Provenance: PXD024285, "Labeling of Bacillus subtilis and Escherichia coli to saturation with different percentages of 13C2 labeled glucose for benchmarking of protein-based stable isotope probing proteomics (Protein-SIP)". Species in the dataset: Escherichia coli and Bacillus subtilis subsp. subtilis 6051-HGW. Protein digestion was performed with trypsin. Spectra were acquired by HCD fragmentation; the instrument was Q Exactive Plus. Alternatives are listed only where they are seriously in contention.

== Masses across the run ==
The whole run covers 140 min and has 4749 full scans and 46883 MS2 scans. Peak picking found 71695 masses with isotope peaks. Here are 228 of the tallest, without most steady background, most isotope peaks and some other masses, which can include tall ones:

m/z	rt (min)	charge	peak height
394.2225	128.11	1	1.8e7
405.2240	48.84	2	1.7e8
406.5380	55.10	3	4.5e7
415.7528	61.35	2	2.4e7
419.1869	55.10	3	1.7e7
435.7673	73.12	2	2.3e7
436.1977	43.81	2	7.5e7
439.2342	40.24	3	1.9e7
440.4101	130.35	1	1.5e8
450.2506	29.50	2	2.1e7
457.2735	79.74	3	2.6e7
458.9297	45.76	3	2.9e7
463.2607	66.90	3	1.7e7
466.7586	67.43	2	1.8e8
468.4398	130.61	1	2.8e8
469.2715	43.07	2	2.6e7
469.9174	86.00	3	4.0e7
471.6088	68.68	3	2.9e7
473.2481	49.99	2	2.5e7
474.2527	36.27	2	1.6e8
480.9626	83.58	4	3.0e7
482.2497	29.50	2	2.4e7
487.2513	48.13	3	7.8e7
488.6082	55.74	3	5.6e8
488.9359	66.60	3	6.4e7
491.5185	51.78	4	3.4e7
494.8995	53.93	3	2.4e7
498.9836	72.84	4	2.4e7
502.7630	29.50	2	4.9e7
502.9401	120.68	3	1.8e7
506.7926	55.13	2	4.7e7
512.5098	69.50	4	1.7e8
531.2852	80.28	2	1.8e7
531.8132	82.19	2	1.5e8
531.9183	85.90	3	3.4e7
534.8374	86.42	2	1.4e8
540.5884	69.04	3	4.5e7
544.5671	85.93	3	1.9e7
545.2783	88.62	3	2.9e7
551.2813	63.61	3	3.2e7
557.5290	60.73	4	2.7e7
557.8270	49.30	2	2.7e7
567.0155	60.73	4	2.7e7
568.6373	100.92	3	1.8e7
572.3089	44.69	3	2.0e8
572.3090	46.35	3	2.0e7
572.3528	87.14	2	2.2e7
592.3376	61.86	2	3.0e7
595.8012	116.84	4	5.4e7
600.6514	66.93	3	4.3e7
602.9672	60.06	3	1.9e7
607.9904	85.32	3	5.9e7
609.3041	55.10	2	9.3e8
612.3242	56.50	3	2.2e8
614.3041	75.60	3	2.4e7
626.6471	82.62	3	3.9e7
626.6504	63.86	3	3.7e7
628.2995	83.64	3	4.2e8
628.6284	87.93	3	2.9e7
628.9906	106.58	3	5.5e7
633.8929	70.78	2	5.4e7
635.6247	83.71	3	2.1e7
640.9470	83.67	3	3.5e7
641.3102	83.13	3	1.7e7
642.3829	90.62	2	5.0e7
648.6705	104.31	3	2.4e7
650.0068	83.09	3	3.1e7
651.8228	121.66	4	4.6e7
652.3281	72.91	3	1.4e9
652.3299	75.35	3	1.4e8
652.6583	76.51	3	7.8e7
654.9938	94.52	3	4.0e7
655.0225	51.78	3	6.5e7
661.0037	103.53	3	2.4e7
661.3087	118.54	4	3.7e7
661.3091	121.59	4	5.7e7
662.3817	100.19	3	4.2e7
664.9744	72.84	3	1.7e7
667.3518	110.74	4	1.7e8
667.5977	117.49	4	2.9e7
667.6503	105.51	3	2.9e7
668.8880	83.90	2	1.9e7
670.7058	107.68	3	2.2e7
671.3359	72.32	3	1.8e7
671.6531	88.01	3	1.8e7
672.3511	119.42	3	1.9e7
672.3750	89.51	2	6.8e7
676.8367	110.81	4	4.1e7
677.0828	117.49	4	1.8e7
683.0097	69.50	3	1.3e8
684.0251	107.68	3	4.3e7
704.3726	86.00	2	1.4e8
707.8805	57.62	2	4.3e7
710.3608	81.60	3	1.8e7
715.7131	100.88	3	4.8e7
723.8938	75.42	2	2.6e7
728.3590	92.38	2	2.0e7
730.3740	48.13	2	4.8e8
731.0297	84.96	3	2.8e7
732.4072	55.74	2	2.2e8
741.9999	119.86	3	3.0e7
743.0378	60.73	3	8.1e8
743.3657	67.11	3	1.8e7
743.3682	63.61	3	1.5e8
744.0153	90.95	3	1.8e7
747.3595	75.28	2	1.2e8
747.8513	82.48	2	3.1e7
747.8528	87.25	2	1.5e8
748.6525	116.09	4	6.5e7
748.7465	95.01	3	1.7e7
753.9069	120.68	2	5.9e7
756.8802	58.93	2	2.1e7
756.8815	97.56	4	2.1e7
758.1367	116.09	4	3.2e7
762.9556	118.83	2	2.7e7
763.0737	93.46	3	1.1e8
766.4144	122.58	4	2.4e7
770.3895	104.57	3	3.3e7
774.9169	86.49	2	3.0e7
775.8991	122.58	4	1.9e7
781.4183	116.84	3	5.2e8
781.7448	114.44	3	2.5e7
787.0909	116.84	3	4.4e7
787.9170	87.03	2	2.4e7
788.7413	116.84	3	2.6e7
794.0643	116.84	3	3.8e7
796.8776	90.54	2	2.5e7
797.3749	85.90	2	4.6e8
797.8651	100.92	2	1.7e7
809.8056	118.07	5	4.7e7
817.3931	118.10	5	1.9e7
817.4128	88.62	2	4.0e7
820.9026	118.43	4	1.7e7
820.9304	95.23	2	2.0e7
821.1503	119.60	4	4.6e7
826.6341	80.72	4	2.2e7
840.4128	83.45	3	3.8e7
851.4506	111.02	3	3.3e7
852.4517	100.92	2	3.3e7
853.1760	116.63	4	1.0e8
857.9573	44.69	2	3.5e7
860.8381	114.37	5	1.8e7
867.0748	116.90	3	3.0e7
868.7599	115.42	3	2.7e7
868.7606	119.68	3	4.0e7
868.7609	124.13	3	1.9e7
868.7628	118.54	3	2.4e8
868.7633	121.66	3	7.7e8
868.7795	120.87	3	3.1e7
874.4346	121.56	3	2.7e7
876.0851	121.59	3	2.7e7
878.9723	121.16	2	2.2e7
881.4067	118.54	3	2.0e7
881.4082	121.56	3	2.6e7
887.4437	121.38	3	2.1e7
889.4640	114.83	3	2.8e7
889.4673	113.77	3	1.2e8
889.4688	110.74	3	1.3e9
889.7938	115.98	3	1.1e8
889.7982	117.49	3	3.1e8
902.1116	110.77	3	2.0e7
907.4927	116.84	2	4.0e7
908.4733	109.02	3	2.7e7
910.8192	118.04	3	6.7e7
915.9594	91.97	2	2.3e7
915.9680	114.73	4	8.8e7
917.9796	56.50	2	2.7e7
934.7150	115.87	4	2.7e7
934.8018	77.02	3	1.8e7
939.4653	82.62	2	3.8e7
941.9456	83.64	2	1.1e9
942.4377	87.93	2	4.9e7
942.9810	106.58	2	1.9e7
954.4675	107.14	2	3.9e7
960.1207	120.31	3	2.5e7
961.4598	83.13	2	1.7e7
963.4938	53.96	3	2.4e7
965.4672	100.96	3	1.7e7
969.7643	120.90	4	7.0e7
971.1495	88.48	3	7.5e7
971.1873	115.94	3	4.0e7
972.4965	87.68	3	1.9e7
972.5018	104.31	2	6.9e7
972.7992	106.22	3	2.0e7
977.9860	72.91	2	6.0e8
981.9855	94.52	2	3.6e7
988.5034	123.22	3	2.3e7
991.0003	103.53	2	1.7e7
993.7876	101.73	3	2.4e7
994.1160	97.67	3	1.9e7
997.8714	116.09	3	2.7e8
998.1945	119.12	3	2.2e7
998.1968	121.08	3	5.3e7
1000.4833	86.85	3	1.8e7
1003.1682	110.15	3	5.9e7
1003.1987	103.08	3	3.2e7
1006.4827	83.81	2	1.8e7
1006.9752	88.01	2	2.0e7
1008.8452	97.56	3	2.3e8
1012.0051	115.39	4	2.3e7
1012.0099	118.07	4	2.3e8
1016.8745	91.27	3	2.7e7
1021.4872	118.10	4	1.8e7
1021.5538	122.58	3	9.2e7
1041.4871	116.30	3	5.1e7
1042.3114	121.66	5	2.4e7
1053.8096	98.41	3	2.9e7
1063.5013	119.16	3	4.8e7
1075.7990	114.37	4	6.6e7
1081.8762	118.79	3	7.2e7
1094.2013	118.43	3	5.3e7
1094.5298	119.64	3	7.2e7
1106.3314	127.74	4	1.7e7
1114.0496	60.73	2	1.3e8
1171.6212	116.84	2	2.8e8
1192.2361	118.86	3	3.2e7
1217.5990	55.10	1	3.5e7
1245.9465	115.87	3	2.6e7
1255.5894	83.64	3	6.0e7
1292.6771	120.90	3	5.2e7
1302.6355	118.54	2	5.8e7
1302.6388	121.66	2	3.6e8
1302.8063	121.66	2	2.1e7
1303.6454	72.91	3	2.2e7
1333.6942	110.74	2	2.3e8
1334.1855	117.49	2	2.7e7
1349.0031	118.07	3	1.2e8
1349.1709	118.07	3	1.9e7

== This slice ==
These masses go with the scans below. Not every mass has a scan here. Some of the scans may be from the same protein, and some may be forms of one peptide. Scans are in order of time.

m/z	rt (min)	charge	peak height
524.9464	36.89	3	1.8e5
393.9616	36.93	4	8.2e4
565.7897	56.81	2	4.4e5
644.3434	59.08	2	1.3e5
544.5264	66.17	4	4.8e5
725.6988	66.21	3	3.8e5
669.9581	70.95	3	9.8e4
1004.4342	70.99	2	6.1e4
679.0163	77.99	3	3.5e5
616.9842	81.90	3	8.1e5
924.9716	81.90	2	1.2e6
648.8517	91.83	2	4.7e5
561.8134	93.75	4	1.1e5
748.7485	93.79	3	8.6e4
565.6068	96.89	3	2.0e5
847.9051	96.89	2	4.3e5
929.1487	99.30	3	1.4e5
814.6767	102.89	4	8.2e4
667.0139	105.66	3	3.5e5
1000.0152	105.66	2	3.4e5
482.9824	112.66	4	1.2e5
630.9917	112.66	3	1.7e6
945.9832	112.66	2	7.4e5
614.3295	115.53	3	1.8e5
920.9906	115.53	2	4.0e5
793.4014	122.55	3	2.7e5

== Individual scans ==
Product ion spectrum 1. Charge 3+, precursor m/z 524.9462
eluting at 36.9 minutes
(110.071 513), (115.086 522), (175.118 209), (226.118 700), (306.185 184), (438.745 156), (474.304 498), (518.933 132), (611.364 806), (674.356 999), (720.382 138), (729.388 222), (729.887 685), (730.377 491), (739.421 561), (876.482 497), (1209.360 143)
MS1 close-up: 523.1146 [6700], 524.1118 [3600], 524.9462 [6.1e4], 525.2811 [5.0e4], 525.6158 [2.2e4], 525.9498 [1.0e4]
Fragment matches: 175.118: y1; 474.304: y4; 611.364: y5; 306.185: y5++; 739.421: y6; 876.482: y7; 438.745: y7++; 674.356: y11++; 226.118: b2; 729.388: y12-H2O++; 110.071: immonium H
Match: PQTEQIHQHSVLR
Probability: 99%
From: Putative NAD(P)H nitroreductase YfhC (yfhC, O31571)

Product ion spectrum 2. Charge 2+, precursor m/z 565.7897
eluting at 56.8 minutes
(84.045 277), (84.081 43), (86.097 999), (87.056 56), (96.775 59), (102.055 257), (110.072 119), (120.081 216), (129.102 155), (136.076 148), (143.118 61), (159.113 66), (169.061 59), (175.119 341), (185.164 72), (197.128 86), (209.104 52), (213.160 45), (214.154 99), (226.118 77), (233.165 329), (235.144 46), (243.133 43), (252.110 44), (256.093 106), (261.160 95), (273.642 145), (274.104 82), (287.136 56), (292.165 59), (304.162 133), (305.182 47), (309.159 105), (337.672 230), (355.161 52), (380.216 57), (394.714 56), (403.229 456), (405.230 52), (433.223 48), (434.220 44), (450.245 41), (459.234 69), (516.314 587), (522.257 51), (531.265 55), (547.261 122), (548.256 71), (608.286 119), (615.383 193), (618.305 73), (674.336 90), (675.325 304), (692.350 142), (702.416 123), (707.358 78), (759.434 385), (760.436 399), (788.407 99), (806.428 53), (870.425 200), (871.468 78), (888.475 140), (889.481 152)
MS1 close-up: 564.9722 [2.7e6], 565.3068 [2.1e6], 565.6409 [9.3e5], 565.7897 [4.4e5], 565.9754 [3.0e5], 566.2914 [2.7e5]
Fragment matches: 305.182: y3; 434.220: y4; 608.286: y6; 707.358: y7; 870.425: y8; 261.160: b2; 129.102: y1-H2O; 233.165: a2; 84.045: immonium E-H2O; 84.081: immonium K-NH3; 86.097: immonium L/I; 102.055: immonium E; 120.081: immonium F; 136.076: immonium Y
Match: FIYVSSETGK
Probability: 99%
From: Putative NAD(P)H nitroreductase YfhC (yfhC, O31571)
Another precursor seems to contribute: QIAHNAGLEGSVIVER (3+, m/z 564.97): 175.119: y1; 304.162: y2; 403.229: y3; 450.245: b4; 516.314: y4; 615.383: y5; 692.350: b7; 702.416: y6; 759.434: y7; 888.475: y8

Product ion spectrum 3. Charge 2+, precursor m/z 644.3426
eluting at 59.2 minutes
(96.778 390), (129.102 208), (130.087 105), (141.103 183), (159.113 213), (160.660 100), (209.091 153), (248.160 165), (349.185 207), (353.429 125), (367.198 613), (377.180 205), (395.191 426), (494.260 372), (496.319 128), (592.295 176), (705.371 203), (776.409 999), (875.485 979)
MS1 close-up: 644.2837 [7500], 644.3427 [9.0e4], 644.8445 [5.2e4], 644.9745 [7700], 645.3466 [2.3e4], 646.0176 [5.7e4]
Fragment matches: 248.160: y2; 592.295: y5; 705.371: y6; 776.409: y7; 875.485: y8; 129.102: y1-H2O; 130.087: y1-NH3; 209.091: b2-H2O; 395.191: b4-H2O; 494.260: b5-H2O
Match: EPSVVALQTDTK
Probability: 90%
From: Cell shape-determining protein MreB (mreB, Q01465)

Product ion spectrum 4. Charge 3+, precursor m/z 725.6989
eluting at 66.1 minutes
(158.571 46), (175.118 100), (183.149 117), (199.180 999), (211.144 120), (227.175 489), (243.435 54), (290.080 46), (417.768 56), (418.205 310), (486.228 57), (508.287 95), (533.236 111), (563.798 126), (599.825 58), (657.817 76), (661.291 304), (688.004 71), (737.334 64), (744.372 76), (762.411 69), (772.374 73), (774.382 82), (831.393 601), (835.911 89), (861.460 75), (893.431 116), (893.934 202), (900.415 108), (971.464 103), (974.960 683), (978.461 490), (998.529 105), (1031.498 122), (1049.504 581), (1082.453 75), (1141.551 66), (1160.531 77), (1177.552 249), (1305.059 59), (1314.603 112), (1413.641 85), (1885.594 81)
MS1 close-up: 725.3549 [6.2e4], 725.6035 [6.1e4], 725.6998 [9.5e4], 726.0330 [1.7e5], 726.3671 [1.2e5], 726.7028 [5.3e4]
Fragment matches: 175.118: y1; 418.205: y3; 533.236: y4; 661.291: y5; 774.382: y6; 831.393: y7; 978.461: y8; 1049.504: y9; 1177.552: y10; 1314.603: y11; 657.817: y11++; 835.911: y14++; 893.431: y15++; 974.960: y16++; 1031.498: y17++; 688.004: y17+++; 227.175: b2; 762.411: b6; 861.460: b7; 998.529: b8; 563.798: b9++; 1160.531: y10-NH3; 199.180: a2; 893.934: y15++ M+1
Match: ILYDKEVHQAFGLQDNER
Probability: 99%
From: Putative NAD(P)H nitroreductase YfhC (yfhC, O31571)

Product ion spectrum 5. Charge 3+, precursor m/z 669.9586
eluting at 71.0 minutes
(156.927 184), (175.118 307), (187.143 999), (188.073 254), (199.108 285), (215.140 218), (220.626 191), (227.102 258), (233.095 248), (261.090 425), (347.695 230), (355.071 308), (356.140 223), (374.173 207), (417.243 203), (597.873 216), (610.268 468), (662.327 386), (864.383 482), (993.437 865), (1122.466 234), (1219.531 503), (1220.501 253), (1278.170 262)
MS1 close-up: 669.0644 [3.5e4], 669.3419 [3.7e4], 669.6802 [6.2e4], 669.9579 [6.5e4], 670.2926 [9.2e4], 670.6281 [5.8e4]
Fragment matches: 175.118: y1; 417.243: y3; 662.327: y5; 864.383: y7; 993.437: y8; 1122.466: y9; 1219.531: y10; 610.268: y10++; 261.090: b2; 374.173: b3; 233.095: a2; 199.108: int PE-CO; 227.102: int PE
Match: MEIGSAEAPEESDNMEIR
Probability: 99%
From: Cell shape-determining protein MreB (mreB, Q01465)

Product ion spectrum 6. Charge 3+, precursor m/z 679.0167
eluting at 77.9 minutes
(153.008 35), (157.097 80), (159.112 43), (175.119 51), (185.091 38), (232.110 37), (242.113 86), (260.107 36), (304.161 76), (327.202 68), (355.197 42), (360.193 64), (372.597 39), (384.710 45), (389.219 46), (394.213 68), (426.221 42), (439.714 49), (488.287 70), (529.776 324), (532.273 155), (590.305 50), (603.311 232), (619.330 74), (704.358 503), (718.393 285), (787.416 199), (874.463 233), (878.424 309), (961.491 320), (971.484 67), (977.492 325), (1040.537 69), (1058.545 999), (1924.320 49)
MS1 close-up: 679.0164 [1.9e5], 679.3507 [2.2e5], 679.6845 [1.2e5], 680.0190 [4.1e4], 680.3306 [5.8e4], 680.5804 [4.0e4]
Fragment matches: 175.119: y1; 304.161: y2; 532.273: y4; 603.311: y5; 704.358: y6; 874.463: y8; 961.491: y9; 1058.545: y10; 529.776: y10++; 389.219: b3; 488.287: b4; 619.330: b5; 718.393: b6; 878.424: b7; 439.714: b7++; 977.492: b8; 1040.537: y10-H2O; 157.097: int PS-CO; 185.091: int PS; 232.110: int VC(cam)-CO; 242.113: int PSG; 260.107: int VC(cam); 355.197: int PSGI; 360.193: int PYV
Match: KPYVMVC(cam)VPSGITAVEER
Probability: 99%
From: Cell shape-determining protein MreB (mreB, Q01465)

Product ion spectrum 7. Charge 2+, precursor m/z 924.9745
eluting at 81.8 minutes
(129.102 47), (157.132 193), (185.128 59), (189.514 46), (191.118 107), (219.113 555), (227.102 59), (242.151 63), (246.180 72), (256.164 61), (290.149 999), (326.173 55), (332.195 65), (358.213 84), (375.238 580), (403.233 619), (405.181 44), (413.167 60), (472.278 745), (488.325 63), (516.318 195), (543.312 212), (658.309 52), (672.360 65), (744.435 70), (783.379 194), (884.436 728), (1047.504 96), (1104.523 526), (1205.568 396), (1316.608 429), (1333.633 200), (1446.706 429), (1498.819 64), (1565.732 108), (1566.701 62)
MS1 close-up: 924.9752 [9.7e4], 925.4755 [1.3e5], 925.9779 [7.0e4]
Fragment matches: 246.180: y2; 472.278: y4; 543.312: y5; 672.360: y6; 884.436: y8; 1047.504: y9; 1104.523: y10; 1205.568: y11; 1333.633: y12; 1446.706: y13; 219.113: b2; 290.149: b3; 403.233: b4; 516.318: b5; 129.102: y1-H2O; 1316.608: y12-NH3; 658.309: y12-H2O++; 191.118: a2; 375.238: a4; 488.325: a5; 157.132: int AI-CO; 185.128: int AI; 227.102: int PE; 242.151: int IQ; 256.164: int AAI; 326.173: int PEV; 413.167: int PDEA
Match: FAAIIQTGYPDEAPEVK
Probability: 99%
From: Putative NAD(P)H nitroreductase YfhC (yfhC, O31571)

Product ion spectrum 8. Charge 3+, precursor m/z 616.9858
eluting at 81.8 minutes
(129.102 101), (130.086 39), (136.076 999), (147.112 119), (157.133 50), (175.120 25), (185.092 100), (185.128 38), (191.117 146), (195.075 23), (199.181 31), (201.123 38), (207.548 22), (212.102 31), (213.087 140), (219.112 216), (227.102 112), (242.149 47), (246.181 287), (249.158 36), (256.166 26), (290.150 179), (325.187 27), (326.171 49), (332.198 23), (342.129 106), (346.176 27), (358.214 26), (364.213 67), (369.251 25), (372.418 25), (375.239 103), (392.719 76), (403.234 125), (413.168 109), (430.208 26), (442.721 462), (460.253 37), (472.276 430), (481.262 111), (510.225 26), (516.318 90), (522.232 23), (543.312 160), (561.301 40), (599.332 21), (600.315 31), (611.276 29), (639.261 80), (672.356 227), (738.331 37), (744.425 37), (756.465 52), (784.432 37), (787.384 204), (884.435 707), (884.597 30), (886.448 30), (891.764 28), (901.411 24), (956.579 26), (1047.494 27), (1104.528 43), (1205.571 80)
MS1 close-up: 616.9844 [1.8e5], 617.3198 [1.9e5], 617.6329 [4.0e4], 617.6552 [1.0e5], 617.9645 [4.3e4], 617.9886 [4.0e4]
Same neutral mass as scan 7, at another charge and at about the same time. Shared peaks include that scan's y2, y4, y5, y6, y8, y9, y10 and y11.
Fragment matches: 147.112: y1; 246.181: y2; 472.276: y4; 543.312: y5; 672.356: y6; 787.384: y7; 884.435: y8; 442.721: y8++; 1047.494: y9; 1104.528: y10; 1205.571: y11; 219.112: b2; 290.150: b3; 403.234: b4; 516.318: b5; 129.102: y1-H2O; 130.086: y1-NH3; 784.432: b8-H2O; 191.117: a2; 375.239: a4; 157.133: int AI-CO; 185.092: int PD-CO; 185.128: int AI; 213.087: int PD; 227.102: int PE; 242.149: int IQ; 256.166: int AAI; 326.171: int PEV; 342.129: int PDE; 369.251: int AAII; 413.168: int PDEA; 639.261: int PDEAPE; 136.076: immonium Y
Match: FAAIIQTGYPDEAPEVK
Probability: 99%
From: Putative NAD(P)H nitroreductase YfhC (yfhC, O31571)

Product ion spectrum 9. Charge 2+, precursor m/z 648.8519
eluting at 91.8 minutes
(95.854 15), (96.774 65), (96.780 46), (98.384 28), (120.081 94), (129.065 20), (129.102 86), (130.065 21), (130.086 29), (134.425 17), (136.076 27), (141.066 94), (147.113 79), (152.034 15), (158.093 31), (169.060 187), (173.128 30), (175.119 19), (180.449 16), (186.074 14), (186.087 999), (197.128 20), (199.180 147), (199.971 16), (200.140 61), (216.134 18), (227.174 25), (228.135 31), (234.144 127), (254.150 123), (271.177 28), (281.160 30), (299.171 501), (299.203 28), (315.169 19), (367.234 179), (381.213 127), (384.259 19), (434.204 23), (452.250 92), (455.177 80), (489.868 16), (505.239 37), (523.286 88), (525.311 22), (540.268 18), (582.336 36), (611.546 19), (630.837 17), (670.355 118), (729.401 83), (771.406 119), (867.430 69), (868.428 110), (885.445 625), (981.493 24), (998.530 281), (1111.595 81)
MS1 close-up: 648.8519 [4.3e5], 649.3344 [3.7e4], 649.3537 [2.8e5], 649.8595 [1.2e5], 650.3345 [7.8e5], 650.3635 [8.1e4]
Fragment matches: 147.113: y1; 234.144: y2; 381.213: y3; 452.250: y4; 523.286: y5; 670.355: y6; 771.406: y7; 885.445: y8; 998.530: y9; 186.087: b2; 299.171: b3; 129.102: y1-H2O; 130.086: y1-NH3; 216.134: y2-H2O; 867.430: y8-H2O; 169.060: b2-NH3; 281.160: b3-H2O; 158.093: a2; 271.177: a3; 199.180: int LI-CO; 200.140: int NL-CO; 227.174: int LI; 228.135: int NL; 434.204: int NTFA; 120.081: immonium F
Match: ANLINTFAAFSK
Probability: 99%
From: Putative NAD(P)H nitroreductase YfhC (yfhC, O31571)

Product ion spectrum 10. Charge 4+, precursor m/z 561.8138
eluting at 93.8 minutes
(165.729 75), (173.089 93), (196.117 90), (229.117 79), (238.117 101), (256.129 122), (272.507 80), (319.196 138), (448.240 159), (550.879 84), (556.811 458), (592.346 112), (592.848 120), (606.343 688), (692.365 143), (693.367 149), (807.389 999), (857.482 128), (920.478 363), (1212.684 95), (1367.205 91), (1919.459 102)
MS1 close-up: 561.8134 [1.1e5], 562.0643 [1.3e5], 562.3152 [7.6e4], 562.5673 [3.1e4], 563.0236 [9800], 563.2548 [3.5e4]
Fragment matches: 319.196: y3; 448.240: y4; 692.365: y6; 807.389: y7; 920.478: y8; 857.482: b7; 556.811: b10++; 606.343: b11++; 229.117: int LD; 238.117: int PSA-H2O; 256.129: int PSA
Match: KFKQEPVPSAVILDMLETAK
Probability: 90%
From: Putative NAD(P)H nitroreductase YfhC (yfhC, O31571)

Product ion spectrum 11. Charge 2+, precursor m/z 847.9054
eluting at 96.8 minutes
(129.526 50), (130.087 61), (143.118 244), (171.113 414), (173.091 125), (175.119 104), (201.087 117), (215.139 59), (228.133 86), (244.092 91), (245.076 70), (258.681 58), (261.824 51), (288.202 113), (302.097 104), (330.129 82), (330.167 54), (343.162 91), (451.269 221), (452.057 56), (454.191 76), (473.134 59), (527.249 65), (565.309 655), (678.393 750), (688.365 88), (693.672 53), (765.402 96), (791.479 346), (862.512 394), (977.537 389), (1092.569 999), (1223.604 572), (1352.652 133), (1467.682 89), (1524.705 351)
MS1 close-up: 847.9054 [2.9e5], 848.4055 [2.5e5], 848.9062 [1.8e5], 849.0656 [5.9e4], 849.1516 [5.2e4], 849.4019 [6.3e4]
Fragment matches: 175.119: y1; 288.202: y2; 451.269: y3; 565.309: y4; 678.393: y5; 791.479: y6; 862.512: y7; 977.537: y8; 1092.569: y9; 1223.604: y10; 1352.652: y11; 1467.682: y12; 1524.705: y13; 171.113: b2; 228.133: b3; 343.162: b4; 454.191: b5-H2O; 143.118: a2; 244.092: int AGD; 245.076: int DE; 302.097: int GDE
Match: VAGDEMDDAIINYIR
Probability: 99%
From: Cell shape-determining protein MreB (mreB, Q01465)

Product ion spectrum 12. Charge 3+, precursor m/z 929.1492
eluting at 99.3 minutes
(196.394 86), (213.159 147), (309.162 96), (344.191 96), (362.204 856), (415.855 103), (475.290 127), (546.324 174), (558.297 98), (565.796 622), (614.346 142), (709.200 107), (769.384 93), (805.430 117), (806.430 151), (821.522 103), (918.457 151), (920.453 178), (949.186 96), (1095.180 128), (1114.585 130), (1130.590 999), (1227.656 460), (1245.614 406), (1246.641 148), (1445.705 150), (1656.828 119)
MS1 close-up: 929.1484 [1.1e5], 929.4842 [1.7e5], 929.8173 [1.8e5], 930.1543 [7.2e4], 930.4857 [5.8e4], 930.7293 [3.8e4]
Fragment matches: 362.204: y4; 475.290: y5; 546.324: y6; 805.430: y8; 920.453: y9; 1130.590: y11; 565.796: y11++; 1245.614: y12; 1445.705: y14; 213.159: b2; 918.457: b8; 1114.585: b10; 1227.656: b11; 614.346: b11++; 344.191: y4-H2O
Match: VISEETKMPVLIAEDPLDC(cam)VAIGTGK
Probability: 90%
From: Cell shape-determining protein MreB (mreB, Q01465)

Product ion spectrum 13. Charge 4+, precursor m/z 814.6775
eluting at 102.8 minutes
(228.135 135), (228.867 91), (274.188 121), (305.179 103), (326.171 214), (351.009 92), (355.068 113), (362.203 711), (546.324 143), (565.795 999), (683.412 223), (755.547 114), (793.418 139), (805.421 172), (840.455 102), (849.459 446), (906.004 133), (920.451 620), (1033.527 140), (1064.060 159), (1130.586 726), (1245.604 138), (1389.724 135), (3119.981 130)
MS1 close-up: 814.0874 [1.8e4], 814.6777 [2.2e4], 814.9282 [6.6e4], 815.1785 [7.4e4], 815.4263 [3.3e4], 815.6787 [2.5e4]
Compared with scan 12, this peptide measures about 470.26 Da heavier. Recurring here: scan 12's y4, y6, y8, y9, y11, y11++ and y12. Shifted by that mass, divided by the ion's charge: that scan's b2 to 683.412 (b6 here), b11++ to 849.459 (b15++ here).
Fragment matches: 305.179: y3; 362.203: y4; 546.324: y6; 805.421: y8; 920.451: y9; 1033.527: y10; 1130.586: y11; 565.795: y11++; 1245.604: y12; 1064.060: y20++; 228.135: b2; 683.412: b6; 849.459: b15++; 906.004: b16++; 840.455: b15-H2O++; 326.171: int DPL
Match: NLDKVISEETKMPVLIAEDPLDC(cam)VAIGTGK
Probability: 90%
From: Cell shape-determining protein MreB (mreB, Q01465)

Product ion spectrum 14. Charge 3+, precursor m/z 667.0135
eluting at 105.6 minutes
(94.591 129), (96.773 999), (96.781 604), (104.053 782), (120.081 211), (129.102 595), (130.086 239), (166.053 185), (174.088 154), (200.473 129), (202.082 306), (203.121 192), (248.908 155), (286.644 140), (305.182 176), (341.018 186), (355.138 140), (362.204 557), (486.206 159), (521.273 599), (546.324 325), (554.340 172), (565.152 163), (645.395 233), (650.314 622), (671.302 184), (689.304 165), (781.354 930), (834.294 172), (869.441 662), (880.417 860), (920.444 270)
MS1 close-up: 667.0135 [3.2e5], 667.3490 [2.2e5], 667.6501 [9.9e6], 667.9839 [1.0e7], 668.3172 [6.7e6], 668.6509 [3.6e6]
Against scan 12, this peptide measures about 786.41 Da lighter. Recurring here: scan 12's y4, y6 and y9.
Fragment matches: 305.182: y3; 362.204: y4; 546.324: y6; 645.395: y7; 920.444: y9; 554.340: b5; 869.441: b8; 129.102: y1-H2O; 130.086: y1-NH3; 104.053: immonium M
Match: MPVLIAEDPLDC(cam)VAIGTGK
Probability: 90%
From: Cell shape-determining protein MreB (mreB, Q01465)

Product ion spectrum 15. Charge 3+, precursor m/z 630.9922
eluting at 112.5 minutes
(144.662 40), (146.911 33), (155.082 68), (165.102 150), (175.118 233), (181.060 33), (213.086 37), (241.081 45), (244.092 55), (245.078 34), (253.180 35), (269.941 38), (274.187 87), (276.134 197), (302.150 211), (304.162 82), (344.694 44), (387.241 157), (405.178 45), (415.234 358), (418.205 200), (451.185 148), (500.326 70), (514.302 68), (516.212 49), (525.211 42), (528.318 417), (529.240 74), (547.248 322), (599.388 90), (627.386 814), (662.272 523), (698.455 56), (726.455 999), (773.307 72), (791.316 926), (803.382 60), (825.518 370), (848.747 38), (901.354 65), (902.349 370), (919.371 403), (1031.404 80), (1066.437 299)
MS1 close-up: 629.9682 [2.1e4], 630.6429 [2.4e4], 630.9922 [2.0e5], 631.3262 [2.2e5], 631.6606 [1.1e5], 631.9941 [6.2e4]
Fragment matches: 175.118: y1; 304.162: y2; 418.205: y3; 547.248: y4; 662.272: y5; 791.316: y6; 919.371: y7; 1066.437: y8; 514.302: b5; 627.386: b6; 726.455: b7; 825.518: b8; 529.240: y4-H2O; 773.307: y6-H2O; 901.354: y7-H2O; 902.349: y7-NH3; 451.185: y7-H2O++; 525.211: y8-NH3++; 599.388: a6; 698.455: a7; 155.082: int PG; 244.092: int EN; 245.078: int ED; 276.134: int FQ; 302.150: int PGF; 405.178: int FQE; 415.234: int PGFL; 528.318: int PGFLL
Match: VPGFLLVVFQEDENER
Probability: 99%
From: Putative NAD(P)H nitroreductase YfhC (yfhC, O31571)

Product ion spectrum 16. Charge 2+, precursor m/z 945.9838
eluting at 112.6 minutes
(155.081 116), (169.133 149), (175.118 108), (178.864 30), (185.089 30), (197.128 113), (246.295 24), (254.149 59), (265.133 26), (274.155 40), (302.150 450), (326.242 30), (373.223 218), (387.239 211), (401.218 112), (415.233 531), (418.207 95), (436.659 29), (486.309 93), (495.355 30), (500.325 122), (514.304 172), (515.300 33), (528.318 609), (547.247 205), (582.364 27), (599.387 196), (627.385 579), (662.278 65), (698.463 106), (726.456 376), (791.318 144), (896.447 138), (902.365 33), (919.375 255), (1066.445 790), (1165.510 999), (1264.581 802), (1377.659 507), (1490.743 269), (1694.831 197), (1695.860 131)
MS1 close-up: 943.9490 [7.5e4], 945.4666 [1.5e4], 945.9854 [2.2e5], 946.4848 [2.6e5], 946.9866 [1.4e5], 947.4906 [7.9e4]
Same neutral mass as scan 15, at another charge and at about the same time. Shared peaks include that scan's b7, y1, y3, y4, y5, y6, y7 and y8.
Fragment matches: 175.118: y1; 418.207: y3; 547.247: y4; 662.278: y5; 791.318: y6; 919.375: y7; 1066.445: y8; 1165.510: y9; 1264.581: y10; 1377.659: y11; 1490.743: y12; 1694.831: y14; 896.447: y15++; 197.128: b2; 254.149: b3; 401.218: b4; 514.304: b5; 627.385: b6; 726.456: b7; 169.133: a2; 373.223: a4; 486.309: a5; 599.387: a6; 698.463: a7; 155.081: int PG; 302.150: int PGF; 326.242: int LLV; 415.233: int PGFL; 528.318: int PGFLL
Match: VPGFLLVVFQEDENER
Probability: 99%
From: Putative NAD(P)H nitroreductase YfhC (yfhC, O31571)

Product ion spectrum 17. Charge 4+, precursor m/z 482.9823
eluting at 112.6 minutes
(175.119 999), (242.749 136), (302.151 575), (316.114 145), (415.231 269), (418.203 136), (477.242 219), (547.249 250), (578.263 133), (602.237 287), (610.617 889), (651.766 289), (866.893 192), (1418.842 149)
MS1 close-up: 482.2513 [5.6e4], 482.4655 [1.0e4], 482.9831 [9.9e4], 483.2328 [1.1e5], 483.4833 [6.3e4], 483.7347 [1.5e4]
Fragment matches: 175.119: y1; 418.203: y3; 547.249: y4; 602.237: y9++; 651.766: y10++; 866.893: y14++; 302.151: int PGF; 415.231: int PGFL
Match: VPGFLLVVFQEDENER with a calcium ion in place of two protons (+37.947 Da) (unlocalised)
Probability: 40%
From: Putative NAD(P)H nitroreductase YfhC (yfhC, O31571), if the peptide is right

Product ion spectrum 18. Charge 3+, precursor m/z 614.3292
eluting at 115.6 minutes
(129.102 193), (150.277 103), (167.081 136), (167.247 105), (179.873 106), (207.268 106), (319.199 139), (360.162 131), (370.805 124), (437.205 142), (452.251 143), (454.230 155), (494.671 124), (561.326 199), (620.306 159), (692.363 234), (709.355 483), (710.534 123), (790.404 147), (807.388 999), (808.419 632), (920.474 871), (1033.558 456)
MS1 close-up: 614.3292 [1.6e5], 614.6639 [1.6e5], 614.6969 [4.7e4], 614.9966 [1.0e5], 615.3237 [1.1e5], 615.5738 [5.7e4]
Against scan 10, this peptide measures about 403.26 Da lighter. Recurring here: scan 10's y3, y6, y7 and y8. Shifted by that mass: scan 10's b7 to 454.230 (b4 here).
Fragment matches: 319.199: y3; 561.326: y5; 692.363: y6; 807.388: y7; 920.474: y8; 1033.558: y9; 454.230: b4; 709.355: b7; 808.419: b8; 129.102: y1-H2O; 437.205: b4-NH3; 620.306: b6-H2O; 790.404: b8-H2O; 360.162: int LDM; 452.251: int PVPSA
Match: QEPVPSAVILDMLETAK
Probability: 99%
From: Putative NAD(P)H nitroreductase YfhC (yfhC, O31571)

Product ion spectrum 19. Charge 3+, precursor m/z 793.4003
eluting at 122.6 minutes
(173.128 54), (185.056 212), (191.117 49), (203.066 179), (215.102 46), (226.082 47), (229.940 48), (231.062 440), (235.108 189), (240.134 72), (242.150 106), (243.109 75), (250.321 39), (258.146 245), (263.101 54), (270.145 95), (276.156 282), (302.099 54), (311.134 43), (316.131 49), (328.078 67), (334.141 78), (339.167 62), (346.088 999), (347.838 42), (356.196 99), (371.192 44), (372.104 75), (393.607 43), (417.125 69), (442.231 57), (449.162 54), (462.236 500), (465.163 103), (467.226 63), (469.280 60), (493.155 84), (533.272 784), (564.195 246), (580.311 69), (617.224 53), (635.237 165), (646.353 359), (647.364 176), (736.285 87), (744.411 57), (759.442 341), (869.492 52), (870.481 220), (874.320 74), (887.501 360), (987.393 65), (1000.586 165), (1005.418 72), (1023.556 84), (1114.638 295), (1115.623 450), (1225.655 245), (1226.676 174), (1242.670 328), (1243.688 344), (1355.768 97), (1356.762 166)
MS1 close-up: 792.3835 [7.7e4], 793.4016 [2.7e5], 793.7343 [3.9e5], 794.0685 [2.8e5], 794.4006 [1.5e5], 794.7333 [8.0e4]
Fragment matches: 276.156: y2; 462.236: y3; 533.272: y4; 646.353: y5; 759.442: y6; 887.501: y7; 1000.586: y8; 1114.638: y9; 1242.670: y10; 1355.768: y11; 231.062: b2; 346.088: b3; 493.155: b4; 564.195: b5; 635.237: b6; 736.285: b7; 258.146: y2-H2O; 869.492: y7-H2O; 870.481: y7-NH3; 1225.655: y10-NH3; 328.078: b3-H2O; 617.224: b6-H2O; 1005.418: b10-H2O; 203.066: a2; 465.163: a4; 235.108: int DF-CO; 242.150: int IQ; 243.109: int QN; 263.101: int DF; 316.131: int WE; 334.141: int DFA; 356.196: int IQN; 469.280: int LIQN
Match: DDDFAATSSLIQNLQLLAWEK
Probability: 99%
From: Putative NAD(P)H nitroreductase YfhC (yfhC, O31571)

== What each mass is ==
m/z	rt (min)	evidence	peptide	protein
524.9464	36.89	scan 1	PQTEQIHQHSVLR	yfhC
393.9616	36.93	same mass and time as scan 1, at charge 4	PQTEQIHQHSVLR	yfhC
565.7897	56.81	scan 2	FIYVSSETGK	yfhC
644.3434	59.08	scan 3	EPSVVALQTDTK	mreB
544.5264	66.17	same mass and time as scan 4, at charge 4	ILYDKEVHQAFGLQDNER	yfhC
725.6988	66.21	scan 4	ILYDKEVHQAFGLQDNER	yfhC
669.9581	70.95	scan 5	MEIGSAEAPEESDNMEIR	mreB
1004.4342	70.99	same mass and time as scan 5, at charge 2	MEIGSAEAPEESDNMEIR	mreB
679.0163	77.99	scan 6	KPYVMVC(cam)VPSGITAVEER	mreB
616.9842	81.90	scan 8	FAAIIQTGYPDEAPEVK	yfhC
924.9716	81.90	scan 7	FAAIIQTGYPDEAPEVK	yfhC
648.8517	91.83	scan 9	ANLINTFAAFSK	yfhC
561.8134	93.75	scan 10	KFKQEPVPSAVILDMLETAK	yfhC
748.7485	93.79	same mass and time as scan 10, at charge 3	KFKQEPVPSAVILDMLETAK	yfhC
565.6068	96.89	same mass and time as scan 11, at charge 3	VAGDEMDDAIINYIR	mreB
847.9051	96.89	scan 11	VAGDEMDDAIINYIR	mreB
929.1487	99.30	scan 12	VISEETKMPVLIAEDPLDC(cam)VAIGTGK	mreB
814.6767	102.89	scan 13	NLDKVISEETKMPVLIAEDPLDC(cam)VAIGTGK	mreB
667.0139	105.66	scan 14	MPVLIAEDPLDC(cam)VAIGTGK	mreB
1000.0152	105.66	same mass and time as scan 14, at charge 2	MPVLIAEDPLDC(cam)VAIGTGK	mreB
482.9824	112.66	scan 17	VPGFLLVVFQEDENER + a calcium ion in place of two protons (+37.947 Da) (site open) (only a guess)	yfhC, if the peptide is right
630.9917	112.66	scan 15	VPGFLLVVFQEDENER	yfhC
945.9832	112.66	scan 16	VPGFLLVVFQEDENER	yfhC
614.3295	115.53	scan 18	QEPVPSAVILDMLETAK	yfhC
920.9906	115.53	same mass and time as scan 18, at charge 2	QEPVPSAVILDMLETAK	yfhC
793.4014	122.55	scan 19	DDDFAATSSLIQNLQLLAWEK	yfhC

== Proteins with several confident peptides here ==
- Scans 1, 2, 4, 7, 8, 9, 10, 15, 16, 18 and 19: 9 peptides of Putative NAD(P)H nitroreductase YfhC (yfhC, O31571). These scans cover residues 2-14, 25-44, 57-78, 99-114, 117-137 and 148-182 of its 194 residues. Scan 17 may belong here too.
- Scans 3, 5, 6, 11, 12, 13 and 14: 7 peptides of Cell shape-determining protein MreB (mreB, Q01465). These scans cover residues 31-42, 100-117, 182-196, 213-230 and 295-324 of its 337 residues.